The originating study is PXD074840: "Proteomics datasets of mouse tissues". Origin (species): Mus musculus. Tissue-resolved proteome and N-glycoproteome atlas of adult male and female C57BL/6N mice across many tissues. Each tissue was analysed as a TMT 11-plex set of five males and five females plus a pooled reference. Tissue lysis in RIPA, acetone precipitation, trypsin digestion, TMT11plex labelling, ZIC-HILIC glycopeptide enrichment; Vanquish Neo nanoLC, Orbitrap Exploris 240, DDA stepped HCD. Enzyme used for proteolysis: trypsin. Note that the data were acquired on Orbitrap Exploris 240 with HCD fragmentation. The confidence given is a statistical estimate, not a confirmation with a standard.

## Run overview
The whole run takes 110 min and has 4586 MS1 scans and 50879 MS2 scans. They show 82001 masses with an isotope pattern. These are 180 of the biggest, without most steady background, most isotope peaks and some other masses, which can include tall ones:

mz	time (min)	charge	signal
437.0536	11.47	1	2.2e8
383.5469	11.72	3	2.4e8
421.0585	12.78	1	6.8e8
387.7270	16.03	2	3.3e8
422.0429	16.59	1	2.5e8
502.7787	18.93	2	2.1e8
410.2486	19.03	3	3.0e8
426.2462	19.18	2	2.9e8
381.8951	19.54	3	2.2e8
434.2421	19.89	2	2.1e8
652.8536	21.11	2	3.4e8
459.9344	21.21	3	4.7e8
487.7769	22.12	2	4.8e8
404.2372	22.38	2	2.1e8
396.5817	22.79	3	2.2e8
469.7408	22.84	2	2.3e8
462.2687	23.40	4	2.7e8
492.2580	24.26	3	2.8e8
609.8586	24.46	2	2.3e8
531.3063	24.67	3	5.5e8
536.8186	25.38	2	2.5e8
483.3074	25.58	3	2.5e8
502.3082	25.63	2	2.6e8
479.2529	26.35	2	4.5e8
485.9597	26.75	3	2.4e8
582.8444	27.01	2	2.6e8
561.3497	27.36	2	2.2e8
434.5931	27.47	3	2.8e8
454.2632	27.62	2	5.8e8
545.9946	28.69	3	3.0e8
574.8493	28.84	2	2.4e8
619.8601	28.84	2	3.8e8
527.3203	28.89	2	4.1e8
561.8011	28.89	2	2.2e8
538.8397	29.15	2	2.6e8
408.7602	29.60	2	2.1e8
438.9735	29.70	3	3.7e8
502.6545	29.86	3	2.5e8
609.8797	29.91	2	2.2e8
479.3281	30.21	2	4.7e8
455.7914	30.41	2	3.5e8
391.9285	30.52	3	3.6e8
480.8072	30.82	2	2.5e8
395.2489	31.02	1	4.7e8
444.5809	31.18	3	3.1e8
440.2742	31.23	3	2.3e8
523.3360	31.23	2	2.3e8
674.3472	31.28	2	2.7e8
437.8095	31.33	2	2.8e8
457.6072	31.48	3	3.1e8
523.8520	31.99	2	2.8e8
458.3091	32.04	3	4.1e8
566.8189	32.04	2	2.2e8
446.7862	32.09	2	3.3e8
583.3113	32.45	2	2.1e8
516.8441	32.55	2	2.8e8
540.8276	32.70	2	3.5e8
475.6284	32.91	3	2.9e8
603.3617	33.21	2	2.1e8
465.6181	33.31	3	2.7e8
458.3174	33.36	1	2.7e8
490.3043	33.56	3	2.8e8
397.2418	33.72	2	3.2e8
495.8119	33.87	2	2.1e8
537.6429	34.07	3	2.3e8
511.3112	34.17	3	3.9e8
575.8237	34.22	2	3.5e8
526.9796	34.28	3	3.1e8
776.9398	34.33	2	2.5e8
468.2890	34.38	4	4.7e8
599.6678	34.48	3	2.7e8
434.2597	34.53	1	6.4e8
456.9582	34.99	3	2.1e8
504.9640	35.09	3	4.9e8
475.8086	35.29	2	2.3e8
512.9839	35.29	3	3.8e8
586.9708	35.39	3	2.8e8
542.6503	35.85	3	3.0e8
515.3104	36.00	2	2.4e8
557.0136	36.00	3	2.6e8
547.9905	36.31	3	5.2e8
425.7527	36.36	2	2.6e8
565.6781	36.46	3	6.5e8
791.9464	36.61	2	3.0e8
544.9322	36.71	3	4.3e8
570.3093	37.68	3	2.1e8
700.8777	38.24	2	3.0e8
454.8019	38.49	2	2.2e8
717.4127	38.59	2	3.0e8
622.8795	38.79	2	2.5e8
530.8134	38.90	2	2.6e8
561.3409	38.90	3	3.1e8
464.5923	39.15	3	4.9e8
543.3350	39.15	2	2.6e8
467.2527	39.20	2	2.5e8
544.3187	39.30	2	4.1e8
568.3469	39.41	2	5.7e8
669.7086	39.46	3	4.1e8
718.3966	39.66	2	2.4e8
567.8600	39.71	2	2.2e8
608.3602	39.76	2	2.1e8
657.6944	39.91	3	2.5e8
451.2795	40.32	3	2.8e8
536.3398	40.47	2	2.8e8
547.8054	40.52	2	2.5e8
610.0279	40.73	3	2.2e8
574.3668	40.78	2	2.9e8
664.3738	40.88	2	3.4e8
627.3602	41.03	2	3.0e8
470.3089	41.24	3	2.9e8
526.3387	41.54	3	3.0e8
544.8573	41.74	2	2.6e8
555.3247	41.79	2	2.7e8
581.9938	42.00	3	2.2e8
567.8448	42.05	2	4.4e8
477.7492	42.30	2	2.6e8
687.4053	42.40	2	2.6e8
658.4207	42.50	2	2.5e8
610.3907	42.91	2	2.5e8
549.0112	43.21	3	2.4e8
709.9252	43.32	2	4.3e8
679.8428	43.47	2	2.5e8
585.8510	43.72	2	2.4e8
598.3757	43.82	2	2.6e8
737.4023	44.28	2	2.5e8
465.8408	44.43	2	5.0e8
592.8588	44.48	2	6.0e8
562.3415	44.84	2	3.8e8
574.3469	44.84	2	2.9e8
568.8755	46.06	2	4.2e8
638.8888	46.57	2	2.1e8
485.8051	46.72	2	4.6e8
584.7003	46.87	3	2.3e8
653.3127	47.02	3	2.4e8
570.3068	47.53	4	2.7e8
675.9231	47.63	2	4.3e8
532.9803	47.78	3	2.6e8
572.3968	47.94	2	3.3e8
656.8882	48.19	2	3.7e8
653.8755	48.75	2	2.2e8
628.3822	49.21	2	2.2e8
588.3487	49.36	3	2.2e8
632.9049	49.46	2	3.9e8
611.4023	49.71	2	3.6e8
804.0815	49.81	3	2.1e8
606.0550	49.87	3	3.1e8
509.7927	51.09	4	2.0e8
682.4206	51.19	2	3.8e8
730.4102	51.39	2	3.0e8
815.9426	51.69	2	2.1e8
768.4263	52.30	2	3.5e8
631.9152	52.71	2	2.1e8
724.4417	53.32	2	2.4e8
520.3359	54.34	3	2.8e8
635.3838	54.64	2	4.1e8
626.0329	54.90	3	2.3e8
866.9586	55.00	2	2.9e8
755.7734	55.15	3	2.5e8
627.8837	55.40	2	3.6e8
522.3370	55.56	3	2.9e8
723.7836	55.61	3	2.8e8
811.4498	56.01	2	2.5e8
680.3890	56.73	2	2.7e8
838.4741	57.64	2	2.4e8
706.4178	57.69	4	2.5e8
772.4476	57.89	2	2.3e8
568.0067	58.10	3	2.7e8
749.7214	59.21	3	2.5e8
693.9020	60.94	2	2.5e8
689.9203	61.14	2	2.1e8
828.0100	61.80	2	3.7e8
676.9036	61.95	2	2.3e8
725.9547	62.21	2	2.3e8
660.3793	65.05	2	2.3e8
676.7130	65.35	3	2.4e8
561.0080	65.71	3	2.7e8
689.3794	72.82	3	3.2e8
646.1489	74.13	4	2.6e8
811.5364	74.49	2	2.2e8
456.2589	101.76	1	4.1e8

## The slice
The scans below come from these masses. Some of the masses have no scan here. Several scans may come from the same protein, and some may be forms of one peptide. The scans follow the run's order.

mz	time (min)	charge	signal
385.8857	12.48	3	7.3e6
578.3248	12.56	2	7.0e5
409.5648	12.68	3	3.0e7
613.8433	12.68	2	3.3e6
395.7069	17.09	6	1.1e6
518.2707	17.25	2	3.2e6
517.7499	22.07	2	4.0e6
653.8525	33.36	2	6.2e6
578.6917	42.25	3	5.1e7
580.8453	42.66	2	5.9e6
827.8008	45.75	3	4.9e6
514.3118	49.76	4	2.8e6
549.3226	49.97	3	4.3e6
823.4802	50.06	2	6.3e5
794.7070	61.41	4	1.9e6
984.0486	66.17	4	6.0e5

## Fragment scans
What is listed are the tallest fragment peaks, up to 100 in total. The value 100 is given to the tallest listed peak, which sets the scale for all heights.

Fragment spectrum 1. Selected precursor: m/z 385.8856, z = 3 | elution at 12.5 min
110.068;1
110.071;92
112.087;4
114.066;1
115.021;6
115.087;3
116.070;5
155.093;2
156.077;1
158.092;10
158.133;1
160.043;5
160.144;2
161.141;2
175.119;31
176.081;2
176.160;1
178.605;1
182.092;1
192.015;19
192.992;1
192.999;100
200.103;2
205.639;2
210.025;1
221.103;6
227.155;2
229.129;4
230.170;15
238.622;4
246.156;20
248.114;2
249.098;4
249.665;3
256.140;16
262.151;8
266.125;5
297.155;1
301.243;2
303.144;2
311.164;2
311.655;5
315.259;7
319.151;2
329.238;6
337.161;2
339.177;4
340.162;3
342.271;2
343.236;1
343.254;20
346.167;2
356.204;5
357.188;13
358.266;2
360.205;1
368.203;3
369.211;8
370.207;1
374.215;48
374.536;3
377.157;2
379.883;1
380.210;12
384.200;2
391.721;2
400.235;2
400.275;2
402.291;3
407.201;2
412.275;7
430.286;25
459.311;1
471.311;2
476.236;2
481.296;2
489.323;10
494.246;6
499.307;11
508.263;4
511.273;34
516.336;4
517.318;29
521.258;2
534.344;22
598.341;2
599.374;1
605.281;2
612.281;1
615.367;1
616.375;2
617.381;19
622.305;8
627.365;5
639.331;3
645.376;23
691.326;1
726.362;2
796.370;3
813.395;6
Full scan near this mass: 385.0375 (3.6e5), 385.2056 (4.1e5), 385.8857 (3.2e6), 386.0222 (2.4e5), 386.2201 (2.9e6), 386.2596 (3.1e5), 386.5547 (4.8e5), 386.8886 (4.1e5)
Possible identities:
1. [+229.1629]-LSSQHQAR: confident, 99%
Source protein: Endoplasmic reticulum chaperone BiP (Hspa5, P20029)
Peak assignments: 110.07: Imm-H, 374.22: y3, 511.27: y4, 175.12: y1, 517.32: b3, 430.29: b2, 645.38: b4, 343.25: b1, 246.16: y2, 617.38: a4, 256.14: y4(2+), 230.17: whole tag, 357.19: y3-17, 380.21: prec-17(3+), 499.31: b3-18, 489.32: a3, 158.09: y1-17, 622.31: y5-17, 412.28: b2-18, 315.26: a1, 813.40: y7, 494.25: y4-17, 627.37: b4-18, 311.66: y5-17(2+), 266.13: internal-QH, 356.20: y3-18, 112.09: Imm-R-17, 229.13: y2-17, 402.29: a2, 796.37: y7-17, 639.33: y5, 200.10: internal-QA, 391.72: b5(2+), 726.36: y6, 407.20: y7(2+), 337.16: internal-HQA, 379.88: prec-18(3+)

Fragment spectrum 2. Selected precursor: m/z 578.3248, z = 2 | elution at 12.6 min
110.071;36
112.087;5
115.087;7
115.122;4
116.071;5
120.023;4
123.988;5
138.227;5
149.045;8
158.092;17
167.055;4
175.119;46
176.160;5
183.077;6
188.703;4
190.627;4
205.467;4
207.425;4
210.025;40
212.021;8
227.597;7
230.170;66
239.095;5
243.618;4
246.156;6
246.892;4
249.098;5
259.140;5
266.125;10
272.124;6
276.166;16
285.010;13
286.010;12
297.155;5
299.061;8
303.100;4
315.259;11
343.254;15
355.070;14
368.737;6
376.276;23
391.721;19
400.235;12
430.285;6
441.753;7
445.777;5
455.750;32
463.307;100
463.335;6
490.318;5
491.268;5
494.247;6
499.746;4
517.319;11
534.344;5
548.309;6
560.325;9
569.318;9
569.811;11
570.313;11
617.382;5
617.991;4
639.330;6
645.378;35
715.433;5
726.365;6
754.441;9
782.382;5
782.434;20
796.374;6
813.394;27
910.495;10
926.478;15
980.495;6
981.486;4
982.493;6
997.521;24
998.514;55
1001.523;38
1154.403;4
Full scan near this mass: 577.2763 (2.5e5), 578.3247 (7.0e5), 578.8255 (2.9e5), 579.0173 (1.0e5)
Same neutral mass as scan 1, in a different charge state and at about the same time. The peaks in common include that scan's b3, b4, b5(2+), y1, y2, y5, y6 and y7.
Possible identities:
1. [+229.1629]-LSSQHQAR: confident, 99%
Source protein: Endoplasmic reticulum chaperone BiP (Hspa5, P20029)
Peak assignments: 230.17: whole tag, 175.12: y1, 110.07: Imm-H, 645.38: b4, 455.75: b6(2+), 813.39: y7, 782.43: b5, 391.72: b5(2+), 158.09: y1-17, 343.25: b1, 315.26: a1, 570.31: prec-17(2+)+i, 569.81: prec-17(2+), 517.32: b3, 910.50: b6, 569.32: prec-18(2+), 754.44: a5, 796.37: y7-17, 430.29: b2, 246.16: y2, 494.25: y4-17, 726.37: y6, 639.33: y5, 112.09: Imm-R-17, 617.38: a4, 491.27: b7(2+)

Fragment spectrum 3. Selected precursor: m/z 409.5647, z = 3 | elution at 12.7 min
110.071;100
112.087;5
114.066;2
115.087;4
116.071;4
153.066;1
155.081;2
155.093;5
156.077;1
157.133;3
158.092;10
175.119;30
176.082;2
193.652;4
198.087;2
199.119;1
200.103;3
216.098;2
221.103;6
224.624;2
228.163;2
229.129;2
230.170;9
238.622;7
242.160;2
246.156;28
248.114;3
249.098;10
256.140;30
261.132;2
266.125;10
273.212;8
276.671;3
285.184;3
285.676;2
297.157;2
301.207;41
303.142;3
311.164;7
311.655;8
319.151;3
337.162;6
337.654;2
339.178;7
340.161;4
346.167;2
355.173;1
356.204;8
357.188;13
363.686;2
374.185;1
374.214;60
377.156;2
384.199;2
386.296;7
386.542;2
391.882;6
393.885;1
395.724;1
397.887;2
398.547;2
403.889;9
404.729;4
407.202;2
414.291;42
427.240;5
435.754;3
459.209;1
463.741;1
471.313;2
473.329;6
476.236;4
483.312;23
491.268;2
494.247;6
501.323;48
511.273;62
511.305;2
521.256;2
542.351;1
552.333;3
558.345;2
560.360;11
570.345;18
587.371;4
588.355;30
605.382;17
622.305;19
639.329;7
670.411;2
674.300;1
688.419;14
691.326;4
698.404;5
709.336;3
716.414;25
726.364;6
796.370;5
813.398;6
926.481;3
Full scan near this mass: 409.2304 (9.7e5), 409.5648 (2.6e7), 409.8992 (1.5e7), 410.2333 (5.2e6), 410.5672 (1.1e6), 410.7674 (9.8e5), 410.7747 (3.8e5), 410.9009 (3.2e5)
Against scan 2, the neutral mass is about 71.04 Da heavier. The peaks in common include that scan's y1, y2, y5, y6 and y7. Shifted by that mass, divided by the ion's charge: scan 2's b1 to 414.29 (b2 here), b2 to 501.32 (b3 here), b3 to 588.36 (b4 here), b4 to 716.41 (b5 here), b5(2+) to 427.24 (b6(2+) here).
Possible identities:
1. [+229.1629]-ALSSQHQAR: confident, 99%
Source protein: Endoplasmic reticulum chaperone BiP (Hspa5, P20029)
Peak assignments: 110.07: Imm-H, 511.27: y4, 374.21: y3, 501.32: b3, 414.29: b2, 301.21: b1, 588.36: b4, 175.12: y1, 256.14: y4(2+), 246.16: y2, 716.41: b5, 483.31: b3-18, 622.31: y5-17, 570.35: b4-18, 688.42: a5, 357.19: y3-17, 560.36: a4, 266.13: internal-QH, 158.09: y1-17, 230.17: whole tag, 403.89: prec-17(3+), 356.20: y3-18, 311.66: y5-17(2+), 273.21: a1, 639.33: y5, 386.30: a2, 726.36: y6, 813.40: y7, 337.16: internal-HQA, 473.33: a3, 494.25: y4-17, 796.37: y7-17, 112.09: Imm-R-17, 698.40: b5-18, 427.24: b6(2+), 709.34: y6-17, 200.10: internal-QA, 926.48: y8, 491.27: b7(2+), 363.69: y6(2+), 407.20: y7(2+), 229.13: y2-17, 216.10: internal-SQ, 198.09: internal-SQ-18, 463.74: y8(2+), 355.17: y6-17(2+)

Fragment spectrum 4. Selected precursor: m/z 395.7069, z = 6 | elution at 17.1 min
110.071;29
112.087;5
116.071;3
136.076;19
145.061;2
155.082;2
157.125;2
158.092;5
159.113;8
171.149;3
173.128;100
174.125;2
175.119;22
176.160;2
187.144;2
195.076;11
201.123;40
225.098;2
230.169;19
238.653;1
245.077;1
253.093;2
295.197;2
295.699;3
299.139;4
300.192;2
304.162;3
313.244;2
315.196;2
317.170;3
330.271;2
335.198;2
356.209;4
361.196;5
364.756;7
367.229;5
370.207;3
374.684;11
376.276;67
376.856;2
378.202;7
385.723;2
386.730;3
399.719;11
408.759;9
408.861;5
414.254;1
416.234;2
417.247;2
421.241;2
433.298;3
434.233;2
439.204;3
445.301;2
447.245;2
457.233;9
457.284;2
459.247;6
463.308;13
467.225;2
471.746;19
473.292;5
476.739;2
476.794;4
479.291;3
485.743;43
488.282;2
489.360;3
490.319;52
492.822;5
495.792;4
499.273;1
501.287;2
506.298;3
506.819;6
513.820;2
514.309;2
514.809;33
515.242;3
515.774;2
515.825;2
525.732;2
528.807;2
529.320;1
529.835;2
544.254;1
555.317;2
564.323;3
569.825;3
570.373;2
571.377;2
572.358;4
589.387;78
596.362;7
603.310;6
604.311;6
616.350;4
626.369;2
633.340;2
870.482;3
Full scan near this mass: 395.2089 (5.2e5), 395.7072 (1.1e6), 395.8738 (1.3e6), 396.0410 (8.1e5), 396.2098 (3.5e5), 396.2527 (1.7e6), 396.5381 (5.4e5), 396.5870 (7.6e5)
Possible identities:
1. [+229.1629]-HHEDEIDHHSK[+229.1629]EIER: probable, 90%
Source protein: ATPase inhibitor, mitochondrial (Atp5if1, O35143)
Peak assignments: 110.07: Imm-H, 175.12: y1, 230.17: whole tag, 374.68: b4(2+), 112.09: Imm-R-17, 367.23: b1, 158.09: y1-17, 495.79: y6(2+), 564.32: y7(2+), 304.16: y2, 317.17: b3(2+), 439.20: b5(2+), 417.25: y3, 633.34: b3, 555.32: y7-18(2+), 544.25: b7-18(2+)

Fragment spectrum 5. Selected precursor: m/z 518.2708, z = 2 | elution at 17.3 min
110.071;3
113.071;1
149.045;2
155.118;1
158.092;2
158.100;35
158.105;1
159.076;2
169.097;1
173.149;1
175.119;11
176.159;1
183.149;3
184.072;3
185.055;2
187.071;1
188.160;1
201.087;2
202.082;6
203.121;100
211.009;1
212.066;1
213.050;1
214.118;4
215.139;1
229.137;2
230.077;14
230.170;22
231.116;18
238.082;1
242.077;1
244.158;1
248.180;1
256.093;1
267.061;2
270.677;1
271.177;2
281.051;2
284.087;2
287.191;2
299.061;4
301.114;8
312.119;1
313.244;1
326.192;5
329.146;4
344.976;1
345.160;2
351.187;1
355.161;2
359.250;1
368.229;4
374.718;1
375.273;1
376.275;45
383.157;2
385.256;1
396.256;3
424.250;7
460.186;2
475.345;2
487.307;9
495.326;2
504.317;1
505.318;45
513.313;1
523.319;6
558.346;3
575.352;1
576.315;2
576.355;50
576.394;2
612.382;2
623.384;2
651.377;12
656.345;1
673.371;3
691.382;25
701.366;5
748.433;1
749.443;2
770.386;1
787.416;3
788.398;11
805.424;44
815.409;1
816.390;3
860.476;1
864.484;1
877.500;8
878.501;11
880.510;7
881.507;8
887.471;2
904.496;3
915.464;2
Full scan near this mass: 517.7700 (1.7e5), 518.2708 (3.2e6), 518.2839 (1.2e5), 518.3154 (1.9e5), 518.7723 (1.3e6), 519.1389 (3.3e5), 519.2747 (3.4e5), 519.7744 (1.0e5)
Possible identities:
1. MVNDAEK[+229.1629]: confident, 99%
Source protein: Endoplasmic reticulum chaperone BiP (Hspa5, P20029)
Peak assignments: 203.12: a2, 576.36: y3, 505.32: y2, 376.28: y1, 805.42: y5, 691.38: y4, 230.17: whole tag, 231.12: b2, 230.08: internal-ND, 788.40: y5-17, 487.31: y2-18, 301.11: internal-NDA, 202.08: internal-ND-28, 329.15: internal-VND, 214.12: internal-VN, 673.37: y4-18, 904.50: y6, 787.42: y5-18, 558.35: y3-18, 159.08: internal-DA-28, 345.16: b3, 887.47: y6-17, 201.09: internal-AE, 460.19: b4, 187.07: internal-DA, 359.25: y1-17

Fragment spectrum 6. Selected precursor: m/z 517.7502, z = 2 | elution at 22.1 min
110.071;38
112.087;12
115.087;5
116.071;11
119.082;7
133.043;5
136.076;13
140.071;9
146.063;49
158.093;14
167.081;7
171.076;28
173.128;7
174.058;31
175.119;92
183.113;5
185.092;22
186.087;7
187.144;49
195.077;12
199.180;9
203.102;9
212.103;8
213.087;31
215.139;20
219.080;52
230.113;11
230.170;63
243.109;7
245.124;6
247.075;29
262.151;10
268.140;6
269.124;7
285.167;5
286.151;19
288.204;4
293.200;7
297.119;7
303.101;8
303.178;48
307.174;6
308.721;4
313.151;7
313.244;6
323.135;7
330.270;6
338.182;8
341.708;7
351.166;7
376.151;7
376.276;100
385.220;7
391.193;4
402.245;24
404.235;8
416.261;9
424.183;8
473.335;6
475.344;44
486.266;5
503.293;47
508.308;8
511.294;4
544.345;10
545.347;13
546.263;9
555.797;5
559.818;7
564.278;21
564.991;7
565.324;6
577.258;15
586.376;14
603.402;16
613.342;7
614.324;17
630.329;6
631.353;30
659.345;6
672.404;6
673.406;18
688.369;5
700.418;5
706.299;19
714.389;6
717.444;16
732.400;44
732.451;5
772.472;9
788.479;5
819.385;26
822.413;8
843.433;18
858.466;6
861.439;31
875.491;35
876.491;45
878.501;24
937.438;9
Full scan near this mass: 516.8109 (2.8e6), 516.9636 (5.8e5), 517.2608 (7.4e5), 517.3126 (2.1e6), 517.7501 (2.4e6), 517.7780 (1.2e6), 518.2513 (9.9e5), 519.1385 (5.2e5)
Possible identities:
1. [+42.0106]-METQTVQR: confident, 99%
Source protein: Beta-A3/A1 crystallin protein (Cryba1, Q9QXC6)
Peak assignments: 175.12: y1, 146.06: a1, 303.18: y2, 503.29: y4, 732.40: y6, 174.06: b1, 861.44: y7, 631.35: y5, 402.25: y3, 286.15: y2-17, 843.43: y7-18, 614.32: y5-17, 158.09: y1-17, 112.09: Imm-R-17, 303.10: b2, 376.15: a3, 613.34: y5-18, 385.22: y3-17, 307.17: y5-18(2+), 714.39: y6-18, 486.27: y4-17, 285.17: y2-18

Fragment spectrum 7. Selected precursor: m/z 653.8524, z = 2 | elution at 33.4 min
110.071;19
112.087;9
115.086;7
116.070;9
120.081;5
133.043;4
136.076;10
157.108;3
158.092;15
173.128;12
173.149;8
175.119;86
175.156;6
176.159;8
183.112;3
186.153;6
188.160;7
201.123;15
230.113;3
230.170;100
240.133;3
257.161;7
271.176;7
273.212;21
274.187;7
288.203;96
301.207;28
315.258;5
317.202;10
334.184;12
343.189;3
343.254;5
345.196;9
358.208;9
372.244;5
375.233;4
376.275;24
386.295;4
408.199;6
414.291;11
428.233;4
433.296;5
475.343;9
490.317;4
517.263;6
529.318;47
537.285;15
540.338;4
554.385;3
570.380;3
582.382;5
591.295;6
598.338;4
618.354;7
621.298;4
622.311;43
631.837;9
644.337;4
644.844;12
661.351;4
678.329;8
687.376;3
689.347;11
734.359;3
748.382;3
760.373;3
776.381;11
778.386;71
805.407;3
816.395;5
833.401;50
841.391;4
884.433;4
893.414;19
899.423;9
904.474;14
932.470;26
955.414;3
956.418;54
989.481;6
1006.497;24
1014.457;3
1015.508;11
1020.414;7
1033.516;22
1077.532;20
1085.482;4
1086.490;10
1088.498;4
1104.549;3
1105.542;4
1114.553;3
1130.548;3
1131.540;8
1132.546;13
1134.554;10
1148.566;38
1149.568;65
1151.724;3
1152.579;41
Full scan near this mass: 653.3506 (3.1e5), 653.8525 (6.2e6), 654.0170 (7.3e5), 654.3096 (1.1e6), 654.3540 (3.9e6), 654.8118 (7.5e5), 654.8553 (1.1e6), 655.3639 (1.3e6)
Possible identities:
1. [+229.1629]-ALDC[+57.0215]SGVTVR: confident, 99%
Source protein: Nicotinate phosphoribosyltransferase (Naprt, Q8CC86)
Peak assignments: 230.17: whole tag, 175.12: y1, 778.39: y7, 833.40: b6, 529.32: b3, 301.21: b1, 932.47: b7, 1006.50: y9, 1033.52: b8, 273.21: a1, 893.41: y8, 158.09: y1-17, 904.47: a7, 644.84: prec-18(2+), 1015.51: b8-18, 689.35: b4, 776.38: b5, 414.29: b2, 112.09: Imm-R-17, 358.21: y3-17, 618.35: y6, 274.19: y2, 257.16: y2-17, 386.30: a2, 375.23: y3, 661.35: a4, 133.04: Imm-C(cam), 748.38: a5, 157.11: y1-18, 760.37: y7-18, 805.41: a6

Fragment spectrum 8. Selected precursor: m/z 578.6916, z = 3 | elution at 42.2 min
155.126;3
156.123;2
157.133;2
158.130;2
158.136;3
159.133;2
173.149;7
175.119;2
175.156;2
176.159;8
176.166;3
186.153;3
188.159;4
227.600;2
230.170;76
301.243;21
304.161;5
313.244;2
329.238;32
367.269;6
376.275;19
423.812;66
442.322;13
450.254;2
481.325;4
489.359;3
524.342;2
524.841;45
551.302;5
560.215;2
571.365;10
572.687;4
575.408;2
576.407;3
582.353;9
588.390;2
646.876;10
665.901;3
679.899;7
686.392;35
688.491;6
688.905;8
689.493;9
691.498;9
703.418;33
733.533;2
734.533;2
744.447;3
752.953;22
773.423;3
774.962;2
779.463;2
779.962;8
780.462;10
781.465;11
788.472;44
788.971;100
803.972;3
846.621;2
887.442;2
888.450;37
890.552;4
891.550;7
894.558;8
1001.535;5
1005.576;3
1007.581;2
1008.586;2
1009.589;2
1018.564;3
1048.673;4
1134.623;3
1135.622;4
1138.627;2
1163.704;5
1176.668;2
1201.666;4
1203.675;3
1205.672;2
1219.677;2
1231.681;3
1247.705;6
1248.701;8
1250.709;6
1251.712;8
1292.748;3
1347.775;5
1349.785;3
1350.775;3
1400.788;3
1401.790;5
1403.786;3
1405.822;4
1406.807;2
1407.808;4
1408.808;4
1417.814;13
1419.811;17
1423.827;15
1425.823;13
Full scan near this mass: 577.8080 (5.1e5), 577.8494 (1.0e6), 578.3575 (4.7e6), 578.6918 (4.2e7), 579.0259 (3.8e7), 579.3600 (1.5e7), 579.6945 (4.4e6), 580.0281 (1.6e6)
Possible identities:
1. [+229.1629]-VLEDSDLK[+229.1629]K[+229.1629]: confident, 99%
Source protein: Endoplasmic reticulum chaperone BiP (Hspa5, P20029)
Peak assignments: 230.17: whole tag, 423.81: y3(2+), 524.84: y5(2+), 888.45: b6, 686.39: b4, 703.42: y8(2+), 329.24: b1, 301.24: a1, 376.28: y1, 442.32: b2, 571.37: b3, 646.88: y7(2+), 582.35: y6(2+), 679.90: b8(2+), 367.27: y2(2+), 1001.54: b7, 1163.70: y6, 1048.67: y5, 572.69: prec-18(3+), 481.33: y4(2+), 1405.82: y8, 773.42: b5, 1292.75: y7, 733.53: y2, 846.62: y3

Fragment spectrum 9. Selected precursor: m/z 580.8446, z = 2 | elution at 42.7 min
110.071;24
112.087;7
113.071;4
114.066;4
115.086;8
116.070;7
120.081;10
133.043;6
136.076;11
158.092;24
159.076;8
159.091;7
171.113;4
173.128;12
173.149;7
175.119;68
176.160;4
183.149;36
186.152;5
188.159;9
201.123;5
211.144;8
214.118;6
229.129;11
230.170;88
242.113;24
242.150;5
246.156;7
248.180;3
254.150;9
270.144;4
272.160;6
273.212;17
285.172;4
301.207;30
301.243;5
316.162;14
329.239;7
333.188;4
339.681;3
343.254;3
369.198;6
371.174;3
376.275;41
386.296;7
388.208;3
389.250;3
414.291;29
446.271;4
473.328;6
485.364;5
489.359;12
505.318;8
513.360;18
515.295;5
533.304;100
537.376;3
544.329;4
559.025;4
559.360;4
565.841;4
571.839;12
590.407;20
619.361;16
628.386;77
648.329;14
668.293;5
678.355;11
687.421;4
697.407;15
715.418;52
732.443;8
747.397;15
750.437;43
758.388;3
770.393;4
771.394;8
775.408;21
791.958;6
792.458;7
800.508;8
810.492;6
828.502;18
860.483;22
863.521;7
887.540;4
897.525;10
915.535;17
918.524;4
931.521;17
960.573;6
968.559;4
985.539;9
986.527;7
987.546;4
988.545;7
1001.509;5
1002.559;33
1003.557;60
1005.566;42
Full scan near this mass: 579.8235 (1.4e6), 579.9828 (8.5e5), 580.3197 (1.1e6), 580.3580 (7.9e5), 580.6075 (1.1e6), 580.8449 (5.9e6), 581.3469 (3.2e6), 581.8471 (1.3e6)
Possible identities:
1. [+229.1629]-ALVDSLSAR: confident, 99%
Source protein: Nicotinate phosphoribosyltransferase (Naprt, Q8CC86)
Peak assignments: 533.30: y5, 230.17: whole tag, 628.39: b4, 175.12: y1, 715.42: b5, 301.21: b1, 414.29: b2, 158.09: y1-17, 860.48: y8, 828.50: b6, 513.36: b3, 915.54: b7, 273.21: a1, 697.41: b5-18, 747.40: y7, 648.33: y6, 316.16: y3-17, 571.84: prec-18(2+), 173.13: internal-SL-28, 229.13: y2-17, 897.53: b7-18, 254.15: internal-LSA-18, 800.51: a6, 159.08: internal-SA, 112.09: Imm-R-17, 386.30: a2, 246.16: y2, 810.49: b6-18, 272.16: internal-LSA, 485.36: a3, 515.30: y5-18, 201.12: internal-SL, 333.19: y3, 446.27: y4, 687.42: a5, 887.54: a7, 968.56: b8-18

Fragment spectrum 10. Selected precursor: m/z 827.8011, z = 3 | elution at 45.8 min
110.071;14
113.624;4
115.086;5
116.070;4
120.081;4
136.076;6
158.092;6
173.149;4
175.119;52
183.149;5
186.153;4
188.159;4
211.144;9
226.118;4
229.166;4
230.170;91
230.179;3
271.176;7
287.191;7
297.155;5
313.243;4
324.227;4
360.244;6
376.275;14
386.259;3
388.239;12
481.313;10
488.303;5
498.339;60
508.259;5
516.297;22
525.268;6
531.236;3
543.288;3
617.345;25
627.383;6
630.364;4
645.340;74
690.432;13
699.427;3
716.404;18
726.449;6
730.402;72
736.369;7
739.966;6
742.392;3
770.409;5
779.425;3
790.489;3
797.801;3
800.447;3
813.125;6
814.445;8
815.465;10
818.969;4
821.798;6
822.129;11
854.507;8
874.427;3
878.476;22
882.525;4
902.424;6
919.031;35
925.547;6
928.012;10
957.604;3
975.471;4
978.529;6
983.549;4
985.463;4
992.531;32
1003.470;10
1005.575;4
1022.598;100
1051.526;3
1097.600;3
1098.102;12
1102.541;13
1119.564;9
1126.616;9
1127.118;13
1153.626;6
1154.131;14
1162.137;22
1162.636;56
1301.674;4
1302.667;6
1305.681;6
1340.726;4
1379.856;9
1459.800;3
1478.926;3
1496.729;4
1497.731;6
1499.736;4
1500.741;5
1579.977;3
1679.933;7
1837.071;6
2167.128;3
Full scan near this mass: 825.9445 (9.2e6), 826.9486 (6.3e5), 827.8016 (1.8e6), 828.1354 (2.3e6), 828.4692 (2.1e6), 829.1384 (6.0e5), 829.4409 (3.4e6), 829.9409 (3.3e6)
Possible identities:
1. [+229.1629]-GTQEPC[+57.0215]TVK[+229.1629]PAQVEPLLR: confident, 99%
Source protein: Nicotinate phosphoribosyltransferase (Naprt, Q8CC86)
Peak assignments: 1022.60: y9, 230.17: whole tag, 645.34: b4, 730.40: b9(2+), 498.34: y4, 175.12: y1, 919.03: y14(2+), 992.53: b14(2+), 617.35: a4, 516.30: b3, 878.48: b12(2+), 690.43: y10(2+), 1102.54: b8, 388.24: b2, 1098.10: y17(2+), 822.13: prec-17(3+), 481.31: y4-17, 815.47: internal-PC[+57.0215]TVK[+229.1629], 1003.47: b7, 928.01: b13(2+), 1379.86: y10, 211.14: internal-PL, 814.45: b11(2+), 854.51: y7, 271.18: y2-17, 287.19: b1, 925.55: y8, 902.42: b6, 158.09: y1-17, 726.45: y6, 821.80: prec-18(3+), 525.27: internal-PAQVE, 739.97: y11(2+), 360.24: a2, 627.38: y5, 770.41: b10-17(2+), 297.16: internal-PAQ, 183.15: internal-PL-28, 488.30: a3, 1005.58: y9-17, 983.55: y15(2+), 975.47: a7, 324.23: internal-PLL, 985.46: b7-18, 1478.93: y11, 742.39: b5, 1097.60: b16(2+), 790.49: y12(2+), 874.43: a6, 1459.80: b9, 1579.98: y12

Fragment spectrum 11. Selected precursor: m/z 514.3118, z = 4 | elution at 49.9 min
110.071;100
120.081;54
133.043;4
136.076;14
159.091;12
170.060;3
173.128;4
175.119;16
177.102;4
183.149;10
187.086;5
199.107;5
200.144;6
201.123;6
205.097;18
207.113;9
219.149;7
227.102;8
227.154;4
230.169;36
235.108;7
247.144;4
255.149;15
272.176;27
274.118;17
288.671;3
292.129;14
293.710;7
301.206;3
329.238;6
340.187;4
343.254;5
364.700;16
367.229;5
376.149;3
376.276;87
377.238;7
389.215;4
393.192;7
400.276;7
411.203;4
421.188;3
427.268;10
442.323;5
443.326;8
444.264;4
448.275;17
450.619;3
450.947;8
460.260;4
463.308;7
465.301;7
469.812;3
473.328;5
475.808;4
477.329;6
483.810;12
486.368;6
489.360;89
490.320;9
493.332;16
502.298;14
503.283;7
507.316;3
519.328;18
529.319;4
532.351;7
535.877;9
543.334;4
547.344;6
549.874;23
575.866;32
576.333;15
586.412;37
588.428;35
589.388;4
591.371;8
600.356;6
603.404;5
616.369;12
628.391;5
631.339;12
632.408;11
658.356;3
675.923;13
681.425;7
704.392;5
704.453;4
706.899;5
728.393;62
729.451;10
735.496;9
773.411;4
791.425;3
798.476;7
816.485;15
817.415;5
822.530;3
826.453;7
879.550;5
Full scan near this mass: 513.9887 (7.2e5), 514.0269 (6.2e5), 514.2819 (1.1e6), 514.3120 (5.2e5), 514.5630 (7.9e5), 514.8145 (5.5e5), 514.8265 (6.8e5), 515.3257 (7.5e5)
Possible identities:
1. [+229.1629]-FAQQSLSLLRPAHK[+229.1629]: confident, 99%
Source protein: Nicotinate phosphoribosyltransferase (Naprt, Q8CC86)
Peak assignments: 110.07: Imm-H, 376.28: y1, 120.08: Imm-F, 230.17: whole tag, 575.87: y8(2+), 448.28: b2, 576.33: b3, 675.92: y10(2+), 632.41: y9(2+), 681.43: y4, 532.35: y7(2+), 377.24: b1, 704.39: b4, 475.81: y6(2+), 773.41: b5-18, 791.43: b5

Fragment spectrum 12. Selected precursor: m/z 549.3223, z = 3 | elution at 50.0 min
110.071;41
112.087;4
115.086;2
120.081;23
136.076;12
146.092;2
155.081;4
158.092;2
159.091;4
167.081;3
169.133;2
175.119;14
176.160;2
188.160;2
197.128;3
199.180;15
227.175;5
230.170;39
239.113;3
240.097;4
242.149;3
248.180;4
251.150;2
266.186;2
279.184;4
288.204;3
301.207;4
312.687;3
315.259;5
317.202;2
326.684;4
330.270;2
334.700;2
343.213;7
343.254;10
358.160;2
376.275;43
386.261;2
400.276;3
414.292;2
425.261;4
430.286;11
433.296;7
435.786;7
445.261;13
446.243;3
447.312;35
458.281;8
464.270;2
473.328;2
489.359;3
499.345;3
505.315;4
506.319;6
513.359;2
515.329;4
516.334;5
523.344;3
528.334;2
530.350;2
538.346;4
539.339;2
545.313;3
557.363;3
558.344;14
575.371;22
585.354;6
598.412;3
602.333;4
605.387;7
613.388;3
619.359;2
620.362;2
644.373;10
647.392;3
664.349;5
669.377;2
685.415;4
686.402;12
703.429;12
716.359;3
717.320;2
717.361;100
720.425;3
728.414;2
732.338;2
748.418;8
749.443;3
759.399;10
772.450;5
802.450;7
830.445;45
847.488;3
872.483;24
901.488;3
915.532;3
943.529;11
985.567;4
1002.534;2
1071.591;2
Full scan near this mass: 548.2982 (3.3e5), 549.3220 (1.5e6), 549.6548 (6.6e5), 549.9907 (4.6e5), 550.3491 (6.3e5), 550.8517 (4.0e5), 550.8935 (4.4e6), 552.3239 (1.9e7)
Possible identities:
1. [+229.1629]-LDSGDLLQQAK[+229.1629]: confident, 99%
Source protein: Nicotinate phosphoribosyltransferase (Naprt, Q8CC86)
Peak assignments: 717.36: b5, 830.45: b6, 376.28: y1, 230.17: whole tag, 447.31: y2, 575.37: y3, 199.18: internal-LL-28, 558.34: y3-17, 703.43: y4, 686.40: y4-17, 943.53: b7, 430.29: a2, 343.25: b1, 458.28: b2, 802.45: a6, 315.26: a1, 227.18: internal-LL, 602.33: b4, 685.42: y4-18, 557.36: y3-18, 242.15: internal-LQ, 545.31: b3, 915.53: a7, 1071.59: b8

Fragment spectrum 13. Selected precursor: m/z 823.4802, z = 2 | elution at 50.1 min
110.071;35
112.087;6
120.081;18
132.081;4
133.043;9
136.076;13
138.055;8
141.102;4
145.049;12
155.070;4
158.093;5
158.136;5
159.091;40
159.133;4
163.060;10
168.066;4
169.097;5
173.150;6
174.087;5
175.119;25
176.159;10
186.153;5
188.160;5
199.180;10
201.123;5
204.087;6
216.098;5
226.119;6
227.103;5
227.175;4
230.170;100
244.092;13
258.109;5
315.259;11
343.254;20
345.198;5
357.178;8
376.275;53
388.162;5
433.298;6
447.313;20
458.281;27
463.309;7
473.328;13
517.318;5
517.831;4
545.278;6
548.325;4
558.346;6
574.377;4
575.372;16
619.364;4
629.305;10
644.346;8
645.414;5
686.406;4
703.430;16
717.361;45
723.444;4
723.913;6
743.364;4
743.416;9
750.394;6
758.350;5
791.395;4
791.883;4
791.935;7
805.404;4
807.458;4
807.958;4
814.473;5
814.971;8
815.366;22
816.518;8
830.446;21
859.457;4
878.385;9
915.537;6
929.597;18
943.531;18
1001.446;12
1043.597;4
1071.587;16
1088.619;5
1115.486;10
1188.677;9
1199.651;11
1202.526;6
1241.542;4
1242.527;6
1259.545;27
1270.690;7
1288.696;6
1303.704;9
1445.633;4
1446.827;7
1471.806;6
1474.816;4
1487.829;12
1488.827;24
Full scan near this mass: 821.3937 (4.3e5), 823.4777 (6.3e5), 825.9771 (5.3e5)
Same neutral mass as scan 12, in a different charge state and at about the same time. Shared peaks include scan 12's b5, b6, b7, b8, y1, y2, y3 and y4.
Possible identities:
1. [+229.1629]-LDSGDLLQQAK[+229.1629]: confident, 99%
Source protein: Nicotinate phosphoribosyltransferase (Naprt, Q8CC86)
Peak assignments: 230.17: whole tag, 376.28: y1, 717.36: b5, 458.28: b2, 830.45: b6, 343.25: b1, 447.31: y2, 943.53: b7, 929.60: y6, 575.37: y3, 1071.59: b8, 703.43: y4, 1199.65: b9, 315.26: a1, 1188.68: y9, 1303.70: y10, 816.52: y5, 814.97: prec-17(2+), 1270.69: b10, 558.35: y3-17, 915.54: a7, 814.47: prec-18(2+), 517.32: a3, 1043.60: a8, 686.41: y4-17

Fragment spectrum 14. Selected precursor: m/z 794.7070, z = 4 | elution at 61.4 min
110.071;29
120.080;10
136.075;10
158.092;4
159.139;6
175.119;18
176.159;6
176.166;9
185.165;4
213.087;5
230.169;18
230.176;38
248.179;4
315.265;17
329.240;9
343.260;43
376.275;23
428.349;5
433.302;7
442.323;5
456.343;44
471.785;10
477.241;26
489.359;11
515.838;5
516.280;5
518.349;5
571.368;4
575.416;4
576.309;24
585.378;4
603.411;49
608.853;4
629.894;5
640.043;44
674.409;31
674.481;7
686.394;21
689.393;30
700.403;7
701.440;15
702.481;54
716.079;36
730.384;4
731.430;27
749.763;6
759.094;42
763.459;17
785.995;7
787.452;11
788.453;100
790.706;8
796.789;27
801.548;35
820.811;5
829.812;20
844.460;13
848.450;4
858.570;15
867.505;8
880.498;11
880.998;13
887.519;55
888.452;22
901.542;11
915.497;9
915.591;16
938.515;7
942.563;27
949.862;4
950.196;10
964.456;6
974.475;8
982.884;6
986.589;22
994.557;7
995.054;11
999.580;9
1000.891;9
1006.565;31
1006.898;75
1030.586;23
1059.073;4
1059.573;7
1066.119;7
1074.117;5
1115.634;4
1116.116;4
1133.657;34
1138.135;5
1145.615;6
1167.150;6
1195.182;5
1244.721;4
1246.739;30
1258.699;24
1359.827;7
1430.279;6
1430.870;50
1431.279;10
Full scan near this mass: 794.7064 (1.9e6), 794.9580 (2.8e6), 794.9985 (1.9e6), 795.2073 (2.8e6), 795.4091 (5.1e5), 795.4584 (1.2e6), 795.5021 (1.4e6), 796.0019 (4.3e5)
Compared with scan 8, this peptide measures about 1441.75 Da heavier. Recurring here: that scan's b1, b2, b3, b4 and b6.
Possible identities:
1. [+229.1629]-VLEDSDLK[+229.1629]K[+229.1629]SDIDEIVLVGGSTR: confident, 99%
Source protein: Endoplasmic reticulum chaperone BiP (Hspa5, P20029)
Peak assignments: 788.45: y8, 640.04: b11(3+), 759.09: b14(3+), 716.08: b13(3+), 689.39: y7, 796.79: b15(3+), 477.24: y5, 576.31: y6, 1258.70: y12, 1030.59: y10, 888.45: b6, 686.39: b4, 829.81: b16(3+), 175.12: y1, 230.17: whole tag, 763.46: y17(3+), 901.54: y9, 950.20: y22(3+)+i, 329.24: b1, 867.51: b17(3+), 1145.62: y11, 1138.14: b14(2+), 442.32: b2, 571.37: b3, 158.09: y1-17, 949.86: y22(3+)

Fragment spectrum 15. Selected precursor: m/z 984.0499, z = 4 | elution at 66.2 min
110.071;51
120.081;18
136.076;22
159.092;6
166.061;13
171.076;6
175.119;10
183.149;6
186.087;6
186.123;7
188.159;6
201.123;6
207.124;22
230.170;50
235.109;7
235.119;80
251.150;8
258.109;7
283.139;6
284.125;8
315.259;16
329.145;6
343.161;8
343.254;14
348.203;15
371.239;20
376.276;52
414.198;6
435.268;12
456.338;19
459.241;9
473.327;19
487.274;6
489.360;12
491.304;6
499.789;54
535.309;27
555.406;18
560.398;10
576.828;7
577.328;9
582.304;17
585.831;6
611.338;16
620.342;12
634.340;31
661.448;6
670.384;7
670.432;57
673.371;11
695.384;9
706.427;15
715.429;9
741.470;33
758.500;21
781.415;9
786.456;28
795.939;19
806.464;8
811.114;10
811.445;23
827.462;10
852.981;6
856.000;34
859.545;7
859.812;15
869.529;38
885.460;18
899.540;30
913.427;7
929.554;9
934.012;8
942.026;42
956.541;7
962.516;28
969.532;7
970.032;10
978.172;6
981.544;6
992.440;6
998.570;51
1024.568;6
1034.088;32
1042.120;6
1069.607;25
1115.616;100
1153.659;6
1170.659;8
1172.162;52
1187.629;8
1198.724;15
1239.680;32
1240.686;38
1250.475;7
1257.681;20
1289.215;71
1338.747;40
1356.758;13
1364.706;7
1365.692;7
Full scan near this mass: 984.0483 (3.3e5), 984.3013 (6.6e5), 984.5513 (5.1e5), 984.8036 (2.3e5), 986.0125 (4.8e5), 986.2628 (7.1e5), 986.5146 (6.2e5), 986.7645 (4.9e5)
Possible identities:
1. [+229.1629]-IIVDAQEATSVPHIYAIGDVAEGRPELTPTAIK[+229.1629]: confident, 99%
Source protein: Thioredoxin reductase 2, mitochondrial (Txnrd2, Q9JLT4)
Peak assignments: 1115.62: y19(2+), 235.12: internal-PH, 1289.22: y22(2+), 670.43: b4, 1172.16: y20(2+), 376.28: y1, 998.57: b7, 110.07: Imm-H, 230.17: whole tag, 942.03: y16(2+), 1338.75: y23(2+), 1240.69: y21(2+), 869.53: b6, 856.00: y14(2+), 741.47: b5, 1034.09: y18(2+), 1239.68: b10-18, 1069.61: b8, 136.08: Imm-Y, 207.12: internal-PH-28, 758.50: y5, 371.24: y5-17(2+), 1257.68: b10, 456.34: b2, 795.94: b13(2+), 555.41: b3, 582.30: internal-PHIYA, 315.26: a1, 348.20: internal-PHI, 706.43: y11(2+), 1198.72: y9, 859.81: y22(3+), 343.25: b1, 1356.76: b11, 489.36: y2, 970.03: b16(2+)+i, 827.46: y21(3+), 560.40: y3, 695.38: internal-PHIYAI, 934.01: b15(2+), 251.15: internal-HI, 806.46: y13(2+), 1170.66: b9, 343.16: internal-GDVA, 258.11: internal-QE, 969.53: b16(2+), 235.11: internal-YA, 859.55: y6, 981.54: b7-17, 661.45: y4, 414.20: internal-VDAQ, 329.15: internal-AQE

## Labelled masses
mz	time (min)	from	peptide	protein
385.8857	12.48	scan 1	[+229.1629]-LSSQHQAR	Hspa5
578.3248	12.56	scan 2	[+229.1629]-LSSQHQAR	Hspa5
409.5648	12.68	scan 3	[+229.1629]-ALSSQHQAR	Hspa5
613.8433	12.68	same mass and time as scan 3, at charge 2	[+229.1629]-ALSSQHQAR	Hspa5
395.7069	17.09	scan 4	[+229.1629]-HHEDEIDHHSK[+229.1629]EIER	Atp5if1
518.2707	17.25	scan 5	MVNDAEK[+229.1629]	Hspa5
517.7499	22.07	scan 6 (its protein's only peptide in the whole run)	[+42.0106]-METQTVQR	Cryba1 (rests on one peptide)
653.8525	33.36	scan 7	[+229.1629]-ALDC[+57.0215]SGVTVR	Naprt
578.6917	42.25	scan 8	[+229.1629]-VLEDSDLK[+229.1629]K[+229.1629]	Hspa5
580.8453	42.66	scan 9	[+229.1629]-ALVDSLSAR	Naprt
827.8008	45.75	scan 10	[+229.1629]-GTQEPC[+57.0215]TVK[+229.1629]PAQVEPLLR	Naprt
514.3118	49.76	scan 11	[+229.1629]-FAQQSLSLLRPAHK[+229.1629]	Naprt
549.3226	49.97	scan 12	[+229.1629]-LDSGDLLQQAK[+229.1629]	Naprt
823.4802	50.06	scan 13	[+229.1629]-LDSGDLLQQAK[+229.1629]	Naprt
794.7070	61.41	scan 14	[+229.1629]-VLEDSDLK[+229.1629]K[+229.1629]SDIDEIVLVGGSTR	Hspa5
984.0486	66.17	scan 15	[+229.1629]-IIVDAQEATSVPHIYAIGDVAEGRPELTPTAIK[+229.1629]	Txnrd2

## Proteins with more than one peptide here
- Scans 1, 2, 3, 5, 8 and 14: 5 peptides of Endoplasmic reticulum chaperone BiP (Hspa5, P20029). These scans cover residues 299-307, 346-368 and 542-548 of its 655 residues.
- Scans 7, 9, 10, 11, 12 and 13: 5 peptides of Nicotinate phosphoribosyltransferase (Naprt, Q8CC86). These scans cover residues 98-107, 319-329, 458-475, 496-509 and 527-535 of its 538 residues.